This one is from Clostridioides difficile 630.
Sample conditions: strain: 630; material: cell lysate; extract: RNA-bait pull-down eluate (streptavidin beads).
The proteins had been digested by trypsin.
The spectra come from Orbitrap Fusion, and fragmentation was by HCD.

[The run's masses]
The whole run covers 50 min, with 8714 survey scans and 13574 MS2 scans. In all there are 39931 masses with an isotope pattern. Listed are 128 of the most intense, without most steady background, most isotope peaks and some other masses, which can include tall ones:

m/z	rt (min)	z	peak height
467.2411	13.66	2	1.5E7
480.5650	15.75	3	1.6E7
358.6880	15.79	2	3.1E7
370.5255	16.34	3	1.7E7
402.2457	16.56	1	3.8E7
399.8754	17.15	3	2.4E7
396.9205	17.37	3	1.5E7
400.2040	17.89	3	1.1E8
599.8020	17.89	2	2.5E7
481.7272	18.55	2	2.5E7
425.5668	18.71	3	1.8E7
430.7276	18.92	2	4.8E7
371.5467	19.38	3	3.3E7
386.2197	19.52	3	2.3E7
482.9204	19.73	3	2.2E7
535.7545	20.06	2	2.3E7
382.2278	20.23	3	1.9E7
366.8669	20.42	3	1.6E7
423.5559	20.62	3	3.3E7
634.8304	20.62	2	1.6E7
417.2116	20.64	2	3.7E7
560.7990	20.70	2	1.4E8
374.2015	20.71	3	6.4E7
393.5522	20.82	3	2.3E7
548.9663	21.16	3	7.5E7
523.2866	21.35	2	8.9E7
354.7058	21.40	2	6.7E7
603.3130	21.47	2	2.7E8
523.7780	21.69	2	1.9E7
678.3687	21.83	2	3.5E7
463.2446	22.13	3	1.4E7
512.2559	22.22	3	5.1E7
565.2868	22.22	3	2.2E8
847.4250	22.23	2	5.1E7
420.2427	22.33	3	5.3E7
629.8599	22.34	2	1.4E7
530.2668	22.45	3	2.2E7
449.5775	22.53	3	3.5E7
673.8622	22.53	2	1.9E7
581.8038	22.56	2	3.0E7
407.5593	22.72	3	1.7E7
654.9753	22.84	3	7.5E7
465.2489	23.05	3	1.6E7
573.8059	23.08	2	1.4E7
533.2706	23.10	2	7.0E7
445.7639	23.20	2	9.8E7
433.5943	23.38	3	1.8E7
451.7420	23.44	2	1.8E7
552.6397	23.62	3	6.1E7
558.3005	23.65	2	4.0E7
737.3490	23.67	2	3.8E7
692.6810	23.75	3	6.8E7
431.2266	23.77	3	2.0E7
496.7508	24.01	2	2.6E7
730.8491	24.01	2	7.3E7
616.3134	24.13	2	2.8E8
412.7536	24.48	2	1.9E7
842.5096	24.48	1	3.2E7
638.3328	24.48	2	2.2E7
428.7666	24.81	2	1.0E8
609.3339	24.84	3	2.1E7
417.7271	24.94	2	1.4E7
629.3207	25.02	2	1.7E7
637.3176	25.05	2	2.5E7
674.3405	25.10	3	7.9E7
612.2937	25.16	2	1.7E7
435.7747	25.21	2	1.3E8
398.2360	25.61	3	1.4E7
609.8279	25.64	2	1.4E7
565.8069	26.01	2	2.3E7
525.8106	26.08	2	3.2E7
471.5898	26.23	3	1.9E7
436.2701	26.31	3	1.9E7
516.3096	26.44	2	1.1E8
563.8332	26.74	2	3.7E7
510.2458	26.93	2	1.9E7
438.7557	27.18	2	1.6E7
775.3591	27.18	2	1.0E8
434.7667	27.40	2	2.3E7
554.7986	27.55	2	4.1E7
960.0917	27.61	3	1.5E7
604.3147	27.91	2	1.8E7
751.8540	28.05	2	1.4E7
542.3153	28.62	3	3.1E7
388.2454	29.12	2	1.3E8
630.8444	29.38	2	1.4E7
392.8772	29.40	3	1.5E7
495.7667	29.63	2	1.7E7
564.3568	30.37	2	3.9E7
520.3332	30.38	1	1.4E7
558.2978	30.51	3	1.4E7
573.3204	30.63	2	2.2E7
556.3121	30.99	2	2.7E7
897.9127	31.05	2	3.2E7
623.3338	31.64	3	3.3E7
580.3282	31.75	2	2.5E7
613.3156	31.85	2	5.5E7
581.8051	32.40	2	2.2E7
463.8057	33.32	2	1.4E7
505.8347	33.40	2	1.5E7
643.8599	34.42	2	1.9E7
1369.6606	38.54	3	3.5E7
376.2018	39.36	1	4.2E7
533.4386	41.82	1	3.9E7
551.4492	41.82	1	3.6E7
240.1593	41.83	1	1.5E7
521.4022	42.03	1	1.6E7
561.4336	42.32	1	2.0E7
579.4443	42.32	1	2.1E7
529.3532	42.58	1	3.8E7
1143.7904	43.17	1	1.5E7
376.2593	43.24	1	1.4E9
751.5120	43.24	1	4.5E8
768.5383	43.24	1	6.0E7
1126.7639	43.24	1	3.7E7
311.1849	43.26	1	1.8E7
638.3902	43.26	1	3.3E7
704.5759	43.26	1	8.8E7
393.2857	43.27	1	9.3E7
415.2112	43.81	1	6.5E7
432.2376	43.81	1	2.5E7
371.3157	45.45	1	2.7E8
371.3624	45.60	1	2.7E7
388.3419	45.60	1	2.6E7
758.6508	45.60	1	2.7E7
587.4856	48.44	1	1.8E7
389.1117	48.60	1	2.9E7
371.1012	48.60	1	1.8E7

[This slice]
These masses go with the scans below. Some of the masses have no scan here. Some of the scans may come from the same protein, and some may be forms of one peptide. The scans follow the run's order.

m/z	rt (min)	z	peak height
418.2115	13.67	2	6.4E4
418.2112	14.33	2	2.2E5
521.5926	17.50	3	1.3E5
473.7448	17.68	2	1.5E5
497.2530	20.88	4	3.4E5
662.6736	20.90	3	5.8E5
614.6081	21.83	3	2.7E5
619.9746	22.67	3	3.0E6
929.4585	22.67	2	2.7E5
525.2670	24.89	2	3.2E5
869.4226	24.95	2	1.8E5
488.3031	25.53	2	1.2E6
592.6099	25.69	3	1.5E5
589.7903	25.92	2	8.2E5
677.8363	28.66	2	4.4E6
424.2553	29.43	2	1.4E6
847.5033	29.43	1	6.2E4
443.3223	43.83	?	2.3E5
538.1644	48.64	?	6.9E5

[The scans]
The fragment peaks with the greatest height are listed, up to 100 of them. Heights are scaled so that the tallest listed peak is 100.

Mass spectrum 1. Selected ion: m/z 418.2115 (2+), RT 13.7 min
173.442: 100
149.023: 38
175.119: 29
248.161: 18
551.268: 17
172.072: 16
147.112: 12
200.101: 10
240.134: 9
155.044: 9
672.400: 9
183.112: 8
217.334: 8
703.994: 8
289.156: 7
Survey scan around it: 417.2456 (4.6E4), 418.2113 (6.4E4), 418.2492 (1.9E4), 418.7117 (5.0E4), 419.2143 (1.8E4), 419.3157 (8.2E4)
Fragment annotation: y1 at 147.112, b2-NH3 at 155.044, b2 at 172.072, y2 at 248.161, y5 at 551.268
ID: GNISSETK - 98%

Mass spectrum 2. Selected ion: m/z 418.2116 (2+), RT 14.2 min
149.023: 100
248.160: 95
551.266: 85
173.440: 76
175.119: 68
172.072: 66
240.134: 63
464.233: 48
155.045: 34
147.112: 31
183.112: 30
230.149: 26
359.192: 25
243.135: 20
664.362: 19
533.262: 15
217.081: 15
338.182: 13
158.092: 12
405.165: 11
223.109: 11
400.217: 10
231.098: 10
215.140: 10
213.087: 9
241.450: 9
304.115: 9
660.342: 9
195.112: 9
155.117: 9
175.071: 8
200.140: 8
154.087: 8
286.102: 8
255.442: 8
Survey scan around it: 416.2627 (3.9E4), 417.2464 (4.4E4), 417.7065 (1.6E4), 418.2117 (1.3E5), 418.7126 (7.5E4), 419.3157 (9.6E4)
Same precursor as scan 1. The peaks in common include that scan's b2, y1, y2 and y5.
Fragment annotation: y1 at 147.112, b2-NH3 at 155.045, b2 at 172.072, internal SS at 175.071, internal ET-H2O at 213.087, internal SE at 217.081, y2-H2O at 230.149, internal ET at 231.098, y2 at 248.160, internal SSE-H2O at 286.102, internal SSE at 304.115, y3-H2O at 359.192, y4 at 464.233, y5-H2O at 533.262, y5 at 551.266
ID: GNISSETK - 99%

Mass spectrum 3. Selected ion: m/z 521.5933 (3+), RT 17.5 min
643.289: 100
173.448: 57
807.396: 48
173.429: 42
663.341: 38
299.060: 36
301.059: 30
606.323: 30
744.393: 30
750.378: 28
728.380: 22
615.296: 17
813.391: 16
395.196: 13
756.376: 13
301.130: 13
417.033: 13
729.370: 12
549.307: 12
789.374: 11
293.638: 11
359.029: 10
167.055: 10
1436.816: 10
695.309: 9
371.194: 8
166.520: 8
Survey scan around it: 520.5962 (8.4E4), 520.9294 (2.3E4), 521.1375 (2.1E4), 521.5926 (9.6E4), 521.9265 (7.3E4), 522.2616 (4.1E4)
Fragment annotation: no assignments
ID: no reliable match

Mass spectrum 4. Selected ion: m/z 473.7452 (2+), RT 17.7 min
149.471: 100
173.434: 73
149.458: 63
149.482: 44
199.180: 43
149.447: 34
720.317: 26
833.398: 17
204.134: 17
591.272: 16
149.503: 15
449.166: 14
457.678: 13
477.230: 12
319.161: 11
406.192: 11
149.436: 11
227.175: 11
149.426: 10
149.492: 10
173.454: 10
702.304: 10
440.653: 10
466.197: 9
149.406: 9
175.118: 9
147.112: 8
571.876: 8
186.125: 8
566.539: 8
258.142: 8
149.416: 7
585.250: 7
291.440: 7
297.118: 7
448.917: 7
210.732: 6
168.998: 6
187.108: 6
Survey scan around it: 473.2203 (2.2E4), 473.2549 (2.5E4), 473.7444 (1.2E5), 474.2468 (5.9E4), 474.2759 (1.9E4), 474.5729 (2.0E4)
Fragment annotation: y1 at 147.112, y2-H2O at 186.125, y2-NH3 at 187.108, a2 at 199.180, y2 at 204.134, b2 at 227.175, y3 at 319.161, y4 at 406.192, y5 at 477.230, y6 at 591.272, y7-H2O at 702.304, y7 at 720.317, y8 at 833.398
ID: ILENASDGK - 99%

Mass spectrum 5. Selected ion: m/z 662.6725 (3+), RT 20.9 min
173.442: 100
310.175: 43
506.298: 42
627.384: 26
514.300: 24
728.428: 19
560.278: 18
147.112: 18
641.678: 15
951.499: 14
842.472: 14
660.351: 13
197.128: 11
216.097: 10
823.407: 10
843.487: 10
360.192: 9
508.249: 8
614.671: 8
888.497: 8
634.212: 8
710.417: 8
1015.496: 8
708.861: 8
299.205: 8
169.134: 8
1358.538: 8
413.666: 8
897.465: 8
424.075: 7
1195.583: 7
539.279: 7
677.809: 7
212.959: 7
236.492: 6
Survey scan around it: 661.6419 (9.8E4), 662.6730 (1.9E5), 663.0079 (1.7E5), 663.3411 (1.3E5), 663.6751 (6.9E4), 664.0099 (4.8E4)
Fragment annotation: y1 at 147.112, internal PV-CO at 169.134, internal PV at 197.128, internal TN at 216.097, b3 at 299.205, y2 at 310.175, internal PVY at 360.192, y4 at 506.298, y8^2 at 508.249, b6 at 514.300, b7 at 627.384, b8-H2O at 710.417, b8 at 728.428, b9 at 842.472, y8-CH4SO at 951.499, y8 at 1015.496
ID: KGISGALTNESM(ox)M(ox)KPVYK - 99%

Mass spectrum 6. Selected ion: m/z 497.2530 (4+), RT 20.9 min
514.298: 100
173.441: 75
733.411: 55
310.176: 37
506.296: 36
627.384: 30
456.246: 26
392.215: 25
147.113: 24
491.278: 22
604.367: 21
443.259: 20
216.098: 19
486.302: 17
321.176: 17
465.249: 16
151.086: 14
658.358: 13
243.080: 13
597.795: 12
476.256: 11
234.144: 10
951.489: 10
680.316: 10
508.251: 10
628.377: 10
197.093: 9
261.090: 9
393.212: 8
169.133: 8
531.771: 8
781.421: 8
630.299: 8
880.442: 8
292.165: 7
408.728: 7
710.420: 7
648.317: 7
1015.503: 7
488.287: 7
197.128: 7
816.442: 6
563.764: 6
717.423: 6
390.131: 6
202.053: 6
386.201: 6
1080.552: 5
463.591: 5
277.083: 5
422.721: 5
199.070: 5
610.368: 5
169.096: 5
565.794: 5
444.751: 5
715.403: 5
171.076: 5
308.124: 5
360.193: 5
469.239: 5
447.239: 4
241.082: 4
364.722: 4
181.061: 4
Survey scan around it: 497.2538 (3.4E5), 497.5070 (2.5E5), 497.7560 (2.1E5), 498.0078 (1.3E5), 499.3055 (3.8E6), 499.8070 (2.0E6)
Same neutral mass as scan 5, in a different charge state and at about the same time. Shared peaks include that scan's b6, b7, y1, y2, y4, y8 and y8^2.
Fragment annotation: y1 at 147.113, b2-NH3 at 169.096, internal SGA at 216.098, y2-H2O at 292.165, y2 at 310.176, internal PVY at 360.193, b8^2 at 364.722, y3-NH3 at 392.215, b5 at 443.259, a6 at 486.302, y4-H2O at 488.287, y4 at 506.296, y8^2 at 508.251, b6 at 514.298, y9-H2O^2 at 563.764, b7 at 627.384, y11-CH4SO^2 at 648.317, y11^2 at 680.316, b8-H2O at 710.420, y6 at 781.421, y8 at 1015.503
ID: KGISGALTNESM(ox)M(ox)KPVYK - 90%

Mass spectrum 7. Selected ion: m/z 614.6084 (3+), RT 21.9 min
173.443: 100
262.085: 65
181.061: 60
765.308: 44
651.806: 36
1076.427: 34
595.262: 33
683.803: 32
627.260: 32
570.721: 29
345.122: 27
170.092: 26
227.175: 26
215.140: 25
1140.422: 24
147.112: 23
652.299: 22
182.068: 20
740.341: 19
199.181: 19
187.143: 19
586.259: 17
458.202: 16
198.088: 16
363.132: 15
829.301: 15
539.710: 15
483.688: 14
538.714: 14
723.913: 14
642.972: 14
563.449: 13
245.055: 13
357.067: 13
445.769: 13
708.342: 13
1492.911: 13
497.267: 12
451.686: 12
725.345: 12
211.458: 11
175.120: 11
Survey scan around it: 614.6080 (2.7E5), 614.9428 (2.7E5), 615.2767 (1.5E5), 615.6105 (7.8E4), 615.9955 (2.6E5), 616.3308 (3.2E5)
Fragment annotation: y1 at 147.112, b2-CH4SO at 198.088, b2-NH3 at 245.055, b2 at 262.085, b3-H2O at 345.122, b3 at 363.132, b4-H2O at 458.202, y8^2 at 483.688, y10^2 at 570.721, y11^2 at 627.260, y12^2 at 683.803, y13^2 at 740.341, y7 at 829.301, y10 at 1140.422
ID: NM(ox)TIILSSHSMDDM(diox)AK - 50% or NM(ox)TIILSSHSM(diox)DDMAK - 35% or another sequence or form - 15%
Same sequence; the site is what is uncertain.

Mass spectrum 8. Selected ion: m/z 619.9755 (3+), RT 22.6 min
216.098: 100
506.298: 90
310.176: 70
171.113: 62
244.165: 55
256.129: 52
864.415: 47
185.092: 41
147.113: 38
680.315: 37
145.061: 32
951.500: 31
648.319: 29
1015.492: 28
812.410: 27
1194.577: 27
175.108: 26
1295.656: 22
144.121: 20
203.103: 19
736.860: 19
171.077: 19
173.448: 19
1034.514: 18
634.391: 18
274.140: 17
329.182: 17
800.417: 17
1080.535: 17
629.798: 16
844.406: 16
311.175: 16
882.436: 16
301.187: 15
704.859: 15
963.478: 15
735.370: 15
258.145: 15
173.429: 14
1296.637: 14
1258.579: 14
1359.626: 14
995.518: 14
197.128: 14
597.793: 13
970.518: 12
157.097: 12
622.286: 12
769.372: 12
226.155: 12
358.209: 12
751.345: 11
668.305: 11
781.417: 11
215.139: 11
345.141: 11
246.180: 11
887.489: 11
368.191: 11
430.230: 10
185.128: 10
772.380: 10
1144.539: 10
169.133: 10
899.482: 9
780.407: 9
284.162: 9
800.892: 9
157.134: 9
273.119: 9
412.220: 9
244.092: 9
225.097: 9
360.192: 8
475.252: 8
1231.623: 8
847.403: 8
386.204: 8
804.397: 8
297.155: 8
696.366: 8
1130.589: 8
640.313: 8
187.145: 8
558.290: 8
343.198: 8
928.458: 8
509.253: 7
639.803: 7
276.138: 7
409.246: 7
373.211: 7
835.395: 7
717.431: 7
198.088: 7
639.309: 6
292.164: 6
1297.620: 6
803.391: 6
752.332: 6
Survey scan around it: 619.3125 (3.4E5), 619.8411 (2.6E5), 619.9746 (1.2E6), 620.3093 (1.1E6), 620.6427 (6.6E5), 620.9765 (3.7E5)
Against scan 6, the neutral mass is about 128.08 Da lighter. Shared peaks include that scan's y1, y2, y4, y8 and y11^2.
Fragment annotation: y1 at 147.113, b2 at 171.113, internal SGA-H2O at 198.088, internal SGA at 216.098, b3 at 258.145, y2-H2O at 292.164, b4-H2O at 297.155, y2 at 310.176, internal LTN at 329.182, internal GALT at 343.198, internal TNE at 345.141, a5 at 358.209, internal PVY at 360.192, b5-H2O at 368.191, b5 at 386.204, y3 at 409.246, y4 at 506.298, y10-CH4SO^2 at 597.793, y10^2 at 629.798, y5 at 634.391, y11-CH4SO^2 at 648.319, b13-NH3^2 at 668.305, y11^2 at 680.315, b8-H2O at 696.366, y12-CH4SO^2 at 704.859, y6-CH4SO at 717.431, y12^2 at 736.860, y13^2 at 772.380, y14^2 at 800.892, y15-CH4SO^2 at 812.410, y15-H2O^2 at 835.395, y15^2 at 844.406, b16-H2O^2 at 847.403, y7 at 928.458, y8-CH4SO at 951.500, y8 at 1015.492, y9-CH4SO at 1080.535, y9 at 1144.539, y10-CH4SO at 1194.577, y10 at 1258.579, y11 at 1359.626
ID: GISGALTNESM(ox)M(ox)KPVYK - 99%

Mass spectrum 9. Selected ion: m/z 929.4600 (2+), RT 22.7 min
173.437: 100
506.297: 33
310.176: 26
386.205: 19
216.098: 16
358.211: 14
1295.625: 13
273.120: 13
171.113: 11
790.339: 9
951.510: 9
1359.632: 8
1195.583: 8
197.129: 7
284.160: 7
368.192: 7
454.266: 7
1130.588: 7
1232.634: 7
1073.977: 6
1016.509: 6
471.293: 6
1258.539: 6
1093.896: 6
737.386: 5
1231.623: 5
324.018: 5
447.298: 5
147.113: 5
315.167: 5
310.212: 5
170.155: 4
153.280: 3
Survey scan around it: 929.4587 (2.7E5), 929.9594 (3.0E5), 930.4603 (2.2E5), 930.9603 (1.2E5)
The same neutral mass as scan 8, in a different charge state and at about the same time. Shared peaks include scan 8's b2, b5, y1, y2, y4 and y11.
Fragment annotation: y1 at 147.113, b2 at 171.113, internal SGA at 216.098, y2 at 310.176, b4 at 315.167, a5 at 358.211, b5-H2O at 368.192, b5 at 386.205, y4 at 506.297, y11-CH4SO at 1295.625, y11 at 1359.632
ID: GISGALTNESM(ox)M(ox)KPVYK - 90%

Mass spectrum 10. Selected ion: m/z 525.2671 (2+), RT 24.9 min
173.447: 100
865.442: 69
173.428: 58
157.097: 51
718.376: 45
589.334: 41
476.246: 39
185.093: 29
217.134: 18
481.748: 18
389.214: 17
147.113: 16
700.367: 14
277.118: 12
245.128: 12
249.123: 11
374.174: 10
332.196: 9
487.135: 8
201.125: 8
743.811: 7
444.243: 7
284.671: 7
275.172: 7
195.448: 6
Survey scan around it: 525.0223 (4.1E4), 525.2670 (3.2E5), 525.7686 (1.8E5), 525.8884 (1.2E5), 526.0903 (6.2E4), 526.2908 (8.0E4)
Fragment annotation: y1 at 147.113, a2 at 157.097, b2 at 185.093, internal LS at 201.125, internal PF-CO at 217.134, internal PF at 245.128, internal FE-CO at 249.123, y2 at 275.172, internal FE at 277.118, y3 at 332.196, internal PFE at 374.174, y4 at 389.214, y5 at 476.246, y9^2 at 481.748, y6 at 589.334, y7-H2O at 700.367, y7 at 718.376, y8 at 865.442
ID: SPFELSGGQK - 99%

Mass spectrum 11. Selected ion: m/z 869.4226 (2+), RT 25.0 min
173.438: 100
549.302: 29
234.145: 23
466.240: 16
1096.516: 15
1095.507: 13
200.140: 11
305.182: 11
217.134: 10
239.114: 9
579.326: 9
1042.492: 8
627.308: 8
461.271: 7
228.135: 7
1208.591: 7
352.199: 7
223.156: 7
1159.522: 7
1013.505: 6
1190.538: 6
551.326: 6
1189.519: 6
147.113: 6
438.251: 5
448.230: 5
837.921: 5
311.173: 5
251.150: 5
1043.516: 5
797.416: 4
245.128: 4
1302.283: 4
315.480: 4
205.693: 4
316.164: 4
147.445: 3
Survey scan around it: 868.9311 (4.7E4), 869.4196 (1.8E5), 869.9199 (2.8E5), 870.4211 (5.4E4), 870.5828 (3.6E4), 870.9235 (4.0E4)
Fragment annotation: y1 at 147.113, a2 at 200.140, b2 at 228.135, y2 at 234.145, y3 at 305.182, b3-H2O at 311.173, internal PFA at 316.164, internal LTH at 352.199, b4-H2O at 448.230, b4 at 466.240, y5 at 549.302, a5 at 551.326, b5 at 579.326, b9 at 1042.492, y10-CH4SO at 1095.507, y10-CH4SO iso1 at 1096.516, b10 at 1189.519, y11-CH4SO at 1208.591
ID: NLTHIYNEGM(ox)PFASK - 90%

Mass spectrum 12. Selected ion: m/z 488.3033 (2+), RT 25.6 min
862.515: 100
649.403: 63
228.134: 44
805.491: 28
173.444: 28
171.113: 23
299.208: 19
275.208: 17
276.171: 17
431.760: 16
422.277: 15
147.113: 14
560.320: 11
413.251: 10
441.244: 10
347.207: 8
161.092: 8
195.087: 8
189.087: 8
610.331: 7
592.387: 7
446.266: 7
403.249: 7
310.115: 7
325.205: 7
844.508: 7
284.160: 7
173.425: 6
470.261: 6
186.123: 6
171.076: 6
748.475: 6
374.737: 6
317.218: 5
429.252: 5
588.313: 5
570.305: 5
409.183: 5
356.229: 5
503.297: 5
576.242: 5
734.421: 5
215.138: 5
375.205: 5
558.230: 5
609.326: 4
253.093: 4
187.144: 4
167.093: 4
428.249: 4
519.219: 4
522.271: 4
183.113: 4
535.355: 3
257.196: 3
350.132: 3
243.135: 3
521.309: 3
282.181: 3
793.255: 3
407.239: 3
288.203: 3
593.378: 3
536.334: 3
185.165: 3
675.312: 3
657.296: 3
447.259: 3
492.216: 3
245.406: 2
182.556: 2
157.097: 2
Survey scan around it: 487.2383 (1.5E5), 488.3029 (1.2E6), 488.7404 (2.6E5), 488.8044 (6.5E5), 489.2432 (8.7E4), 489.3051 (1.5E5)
Fragment annotation: y1 at 147.113, internal GV at 157.097, b2 at 171.113, b3 at 228.134, y2-H2O at 257.196, y2 at 275.208, internal FK at 276.171, y6^2 at 325.205, y7^2 at 374.737, internal GGLF at 375.205, y8^2 at 403.249, a6 at 413.251, y3 at 422.277, y9^2 at 431.760, b6 at 441.244, y4 at 535.355, y5 at 592.387, y6 at 649.403, y7 at 748.475, y8 at 805.491, y9 at 862.515
ID: IGGVGGLFKK - 99%

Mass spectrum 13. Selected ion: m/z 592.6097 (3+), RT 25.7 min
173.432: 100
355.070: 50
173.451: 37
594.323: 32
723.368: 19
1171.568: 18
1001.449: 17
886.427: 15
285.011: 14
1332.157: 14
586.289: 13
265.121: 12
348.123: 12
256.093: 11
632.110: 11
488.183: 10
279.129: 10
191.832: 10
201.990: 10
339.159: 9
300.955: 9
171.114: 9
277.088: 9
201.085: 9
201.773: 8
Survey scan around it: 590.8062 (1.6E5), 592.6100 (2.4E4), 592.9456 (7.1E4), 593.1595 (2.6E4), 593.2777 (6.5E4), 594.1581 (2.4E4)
Fragment annotation: internal M(ox)EA at 348.123, b5-H2O at 488.183, y10^2 at 586.289, y5 at 594.323, y6 at 723.368, y7 at 886.427, y8 at 1001.449, y10 at 1171.568
ID: ASM(ox)EAVGLDYEGFKDK - 90%

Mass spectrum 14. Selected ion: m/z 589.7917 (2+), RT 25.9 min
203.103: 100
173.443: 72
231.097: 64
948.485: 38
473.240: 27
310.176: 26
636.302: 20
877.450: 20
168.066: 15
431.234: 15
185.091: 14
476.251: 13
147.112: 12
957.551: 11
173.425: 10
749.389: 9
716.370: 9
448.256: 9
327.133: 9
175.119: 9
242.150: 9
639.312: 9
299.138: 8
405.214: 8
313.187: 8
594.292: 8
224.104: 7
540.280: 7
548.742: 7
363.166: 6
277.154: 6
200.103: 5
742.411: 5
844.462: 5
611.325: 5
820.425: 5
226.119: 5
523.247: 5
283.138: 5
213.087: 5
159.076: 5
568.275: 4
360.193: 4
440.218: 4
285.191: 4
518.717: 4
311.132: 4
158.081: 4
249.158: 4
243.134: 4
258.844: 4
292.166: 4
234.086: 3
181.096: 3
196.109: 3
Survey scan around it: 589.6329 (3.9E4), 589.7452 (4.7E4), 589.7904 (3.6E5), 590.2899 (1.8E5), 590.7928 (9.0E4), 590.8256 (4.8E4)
Fragment annotation: y1 at 147.112, internal AGA at 200.103, a2 at 203.103, b2-H2O at 213.087, b2 at 231.097, internal GAL at 242.150, internal LY-CO at 249.158, internal LY at 277.154, y2-H2O at 292.166, internal YY-CO at 299.138, y2 at 310.176, internal AGAL at 313.187, internal YY at 327.133, internal GALY at 405.214, internal LYY at 440.218, y3 at 473.240, y4 at 636.302, y5 at 749.389, y6 at 820.425, y7 at 877.450, y8 at 948.485
ID: TEAGALYYYK - 99%

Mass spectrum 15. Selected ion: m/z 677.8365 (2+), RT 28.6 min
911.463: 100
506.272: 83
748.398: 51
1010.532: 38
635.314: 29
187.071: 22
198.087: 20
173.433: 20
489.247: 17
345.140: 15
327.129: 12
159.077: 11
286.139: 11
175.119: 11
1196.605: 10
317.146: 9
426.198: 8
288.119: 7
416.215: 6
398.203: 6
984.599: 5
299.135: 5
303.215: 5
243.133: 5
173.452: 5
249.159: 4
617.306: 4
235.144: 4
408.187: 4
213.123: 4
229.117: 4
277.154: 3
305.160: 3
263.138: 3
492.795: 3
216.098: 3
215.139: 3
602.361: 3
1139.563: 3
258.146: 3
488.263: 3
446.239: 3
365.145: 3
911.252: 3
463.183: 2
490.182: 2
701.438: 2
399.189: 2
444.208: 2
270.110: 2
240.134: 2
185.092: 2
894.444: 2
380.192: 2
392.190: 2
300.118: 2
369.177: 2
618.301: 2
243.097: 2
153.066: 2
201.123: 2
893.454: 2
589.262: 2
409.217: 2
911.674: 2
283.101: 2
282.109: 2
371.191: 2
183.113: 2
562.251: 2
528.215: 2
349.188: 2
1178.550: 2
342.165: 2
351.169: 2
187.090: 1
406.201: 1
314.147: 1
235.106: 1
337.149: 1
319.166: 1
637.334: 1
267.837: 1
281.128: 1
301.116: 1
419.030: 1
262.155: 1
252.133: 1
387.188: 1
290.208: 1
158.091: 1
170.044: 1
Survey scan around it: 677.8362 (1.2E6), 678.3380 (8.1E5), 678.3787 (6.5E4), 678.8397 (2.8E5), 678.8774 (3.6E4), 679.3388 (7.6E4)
Fragment annotation: y1-NH3 at 158.091, b2 at 159.077, y1 at 175.119, internal PS at 185.092, internal GE at 187.071, b3-H2O at 198.087, internal EV-CO at 201.123, internal LE-CO at 215.139, b3 at 216.098, internal EV at 229.117, internal SF at 235.106, internal VY-CO at 235.144, internal LE at 243.133, internal YL-CO at 249.159, internal VY at 263.138, internal TGE-H2O at 270.110, internal YL at 277.154, internal GEV at 286.139, internal TGE at 288.119, y2-NH3 at 305.160, a4 at 317.146, b4-H2O at 327.129, b4 at 345.140, internal TGEV at 387.188, y3-NH3 at 392.190, y3 at 409.217, a5 at 416.215, b5-H2O at 426.198, b5 at 444.208, y4-H2O at 488.263, y4-NH3 at 489.247, y4 at 506.272, b6-H2O at 589.262, y5-H2O at 617.306, y5 at 635.314, y6 at 748.398, y7-H2O at 893.454, y7-NH3 at 894.444, y7 at 911.463, y8 at 1010.532, y9 at 1139.563
ID: GTGEVYLEPSFR - 99%

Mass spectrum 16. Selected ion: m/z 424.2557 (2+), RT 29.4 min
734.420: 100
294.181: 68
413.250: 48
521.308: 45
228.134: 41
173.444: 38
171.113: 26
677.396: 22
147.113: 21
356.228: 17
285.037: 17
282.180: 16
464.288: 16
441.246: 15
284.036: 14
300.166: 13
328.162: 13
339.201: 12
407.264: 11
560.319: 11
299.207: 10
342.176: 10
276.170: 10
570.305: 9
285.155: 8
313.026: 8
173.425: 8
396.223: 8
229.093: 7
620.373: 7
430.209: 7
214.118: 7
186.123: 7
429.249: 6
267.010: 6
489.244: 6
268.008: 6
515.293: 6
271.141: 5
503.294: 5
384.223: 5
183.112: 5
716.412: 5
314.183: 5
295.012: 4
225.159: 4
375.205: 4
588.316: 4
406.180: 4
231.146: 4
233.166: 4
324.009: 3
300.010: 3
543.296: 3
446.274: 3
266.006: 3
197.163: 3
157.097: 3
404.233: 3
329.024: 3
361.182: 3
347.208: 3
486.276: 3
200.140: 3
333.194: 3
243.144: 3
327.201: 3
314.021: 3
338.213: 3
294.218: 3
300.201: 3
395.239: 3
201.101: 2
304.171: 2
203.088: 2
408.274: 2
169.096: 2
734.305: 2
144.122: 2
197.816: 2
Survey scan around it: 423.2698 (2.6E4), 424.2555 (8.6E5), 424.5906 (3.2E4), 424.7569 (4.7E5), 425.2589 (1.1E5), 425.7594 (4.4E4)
Relative to scan 12, this peptide measures about 128.10 Da lighter. Shared peaks include scan 12's b2, b3, b6 and y1. Moved by the same mass: scan 12's y3 to 294.181 (y2 here), y4 to 407.264 (y3 here), y5 to 464.288 (y4 here), y6 to 521.308 (y5 here), y7 to 620.373 (y6 here).
Fragment annotation: y1 at 147.113, internal GV at 157.097, b2 at 171.113, a3 at 200.140, internal GGV at 214.118, b3 at 228.134, internal GGVG at 271.141, y2-H2O at 276.170, y2 at 294.181, a4 at 299.207, b4 at 327.201, y7^2 at 339.201, a5 at 356.228, internal GGLF at 375.205, b5 at 384.223, y3 at 407.264, a6 at 413.250, b6 at 441.246, y4-H2O at 446.274, y4 at 464.288, y5 at 521.308, y6 at 620.373, y7 at 677.396, y8 at 734.420
ID: IGGVGGLFK - 99%

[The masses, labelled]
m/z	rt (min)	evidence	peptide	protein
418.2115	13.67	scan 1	GNISSETK	Transcriptional regulator, TRAP family (Q184Z7)
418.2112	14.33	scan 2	GNISSETK	Transcriptional regulator, TRAP family (Q184Z7)
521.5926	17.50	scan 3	unlabelled	-
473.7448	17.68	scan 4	ILENASDGK	Transcriptional regulator, TRAP family (Q184Z7)
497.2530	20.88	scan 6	KGISGALTNESM(ox)M(ox)KPVYK	Transcriptional regulator, TRAP family (Q184Z7)
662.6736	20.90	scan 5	KGISGALTNESM(ox)M(ox)KPVYK	Transcriptional regulator, TRAP family (Q184Z7)
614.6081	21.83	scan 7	NM(ox)TIILSSHSMDDM(diox)AK (site uncertain)	ecfA2
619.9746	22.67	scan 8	GISGALTNESM(ox)M(ox)KPVYK	Transcriptional regulator, TRAP family (Q184Z7)
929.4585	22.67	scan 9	GISGALTNESM(ox)M(ox)KPVYK	Transcriptional regulator, TRAP family (Q184Z7)
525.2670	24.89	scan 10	SPFELSGGQK	ecfA2
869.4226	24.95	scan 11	NLTHIYNEGM(ox)PFASK	ecfA2
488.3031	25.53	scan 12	IGGVGGLFKK	Transcriptional regulator, TRAP family (Q184Z7)
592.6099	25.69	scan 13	ASM(ox)EAVGLDYEGFKDK	ecfA2
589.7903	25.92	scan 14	TEAGALYYYK	Transcriptional regulator, TRAP family (Q184Z7)
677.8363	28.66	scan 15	GTGEVYLEPSFR	Transcriptional regulator, TRAP family (Q184Z7)
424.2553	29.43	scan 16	IGGVGGLFK	Transcriptional regulator, TRAP family (Q184Z7)
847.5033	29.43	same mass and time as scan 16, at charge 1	IGGVGGLFK	Transcriptional regulator, TRAP family (Q184Z7)
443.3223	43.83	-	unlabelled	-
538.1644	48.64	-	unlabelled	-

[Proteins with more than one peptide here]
- Scans 1, 2, 4, 5, 6, 8, 9, 12, 14, 15 and 16: 8 peptides of Transcriptional regulator, TRAP family (CD630_31580, Q184Z7). These scans cover residues 9-17 and 64-120 of its 275 residues.
- Scans 7, 10, 11 and 13: 4 peptides of Energy-coupling factor transporter ATP-binding protein EcfA2 (ecfA2, Q18CI9). These scans cover residues 7-21, 125-150 and 195-210 of its 288 residues.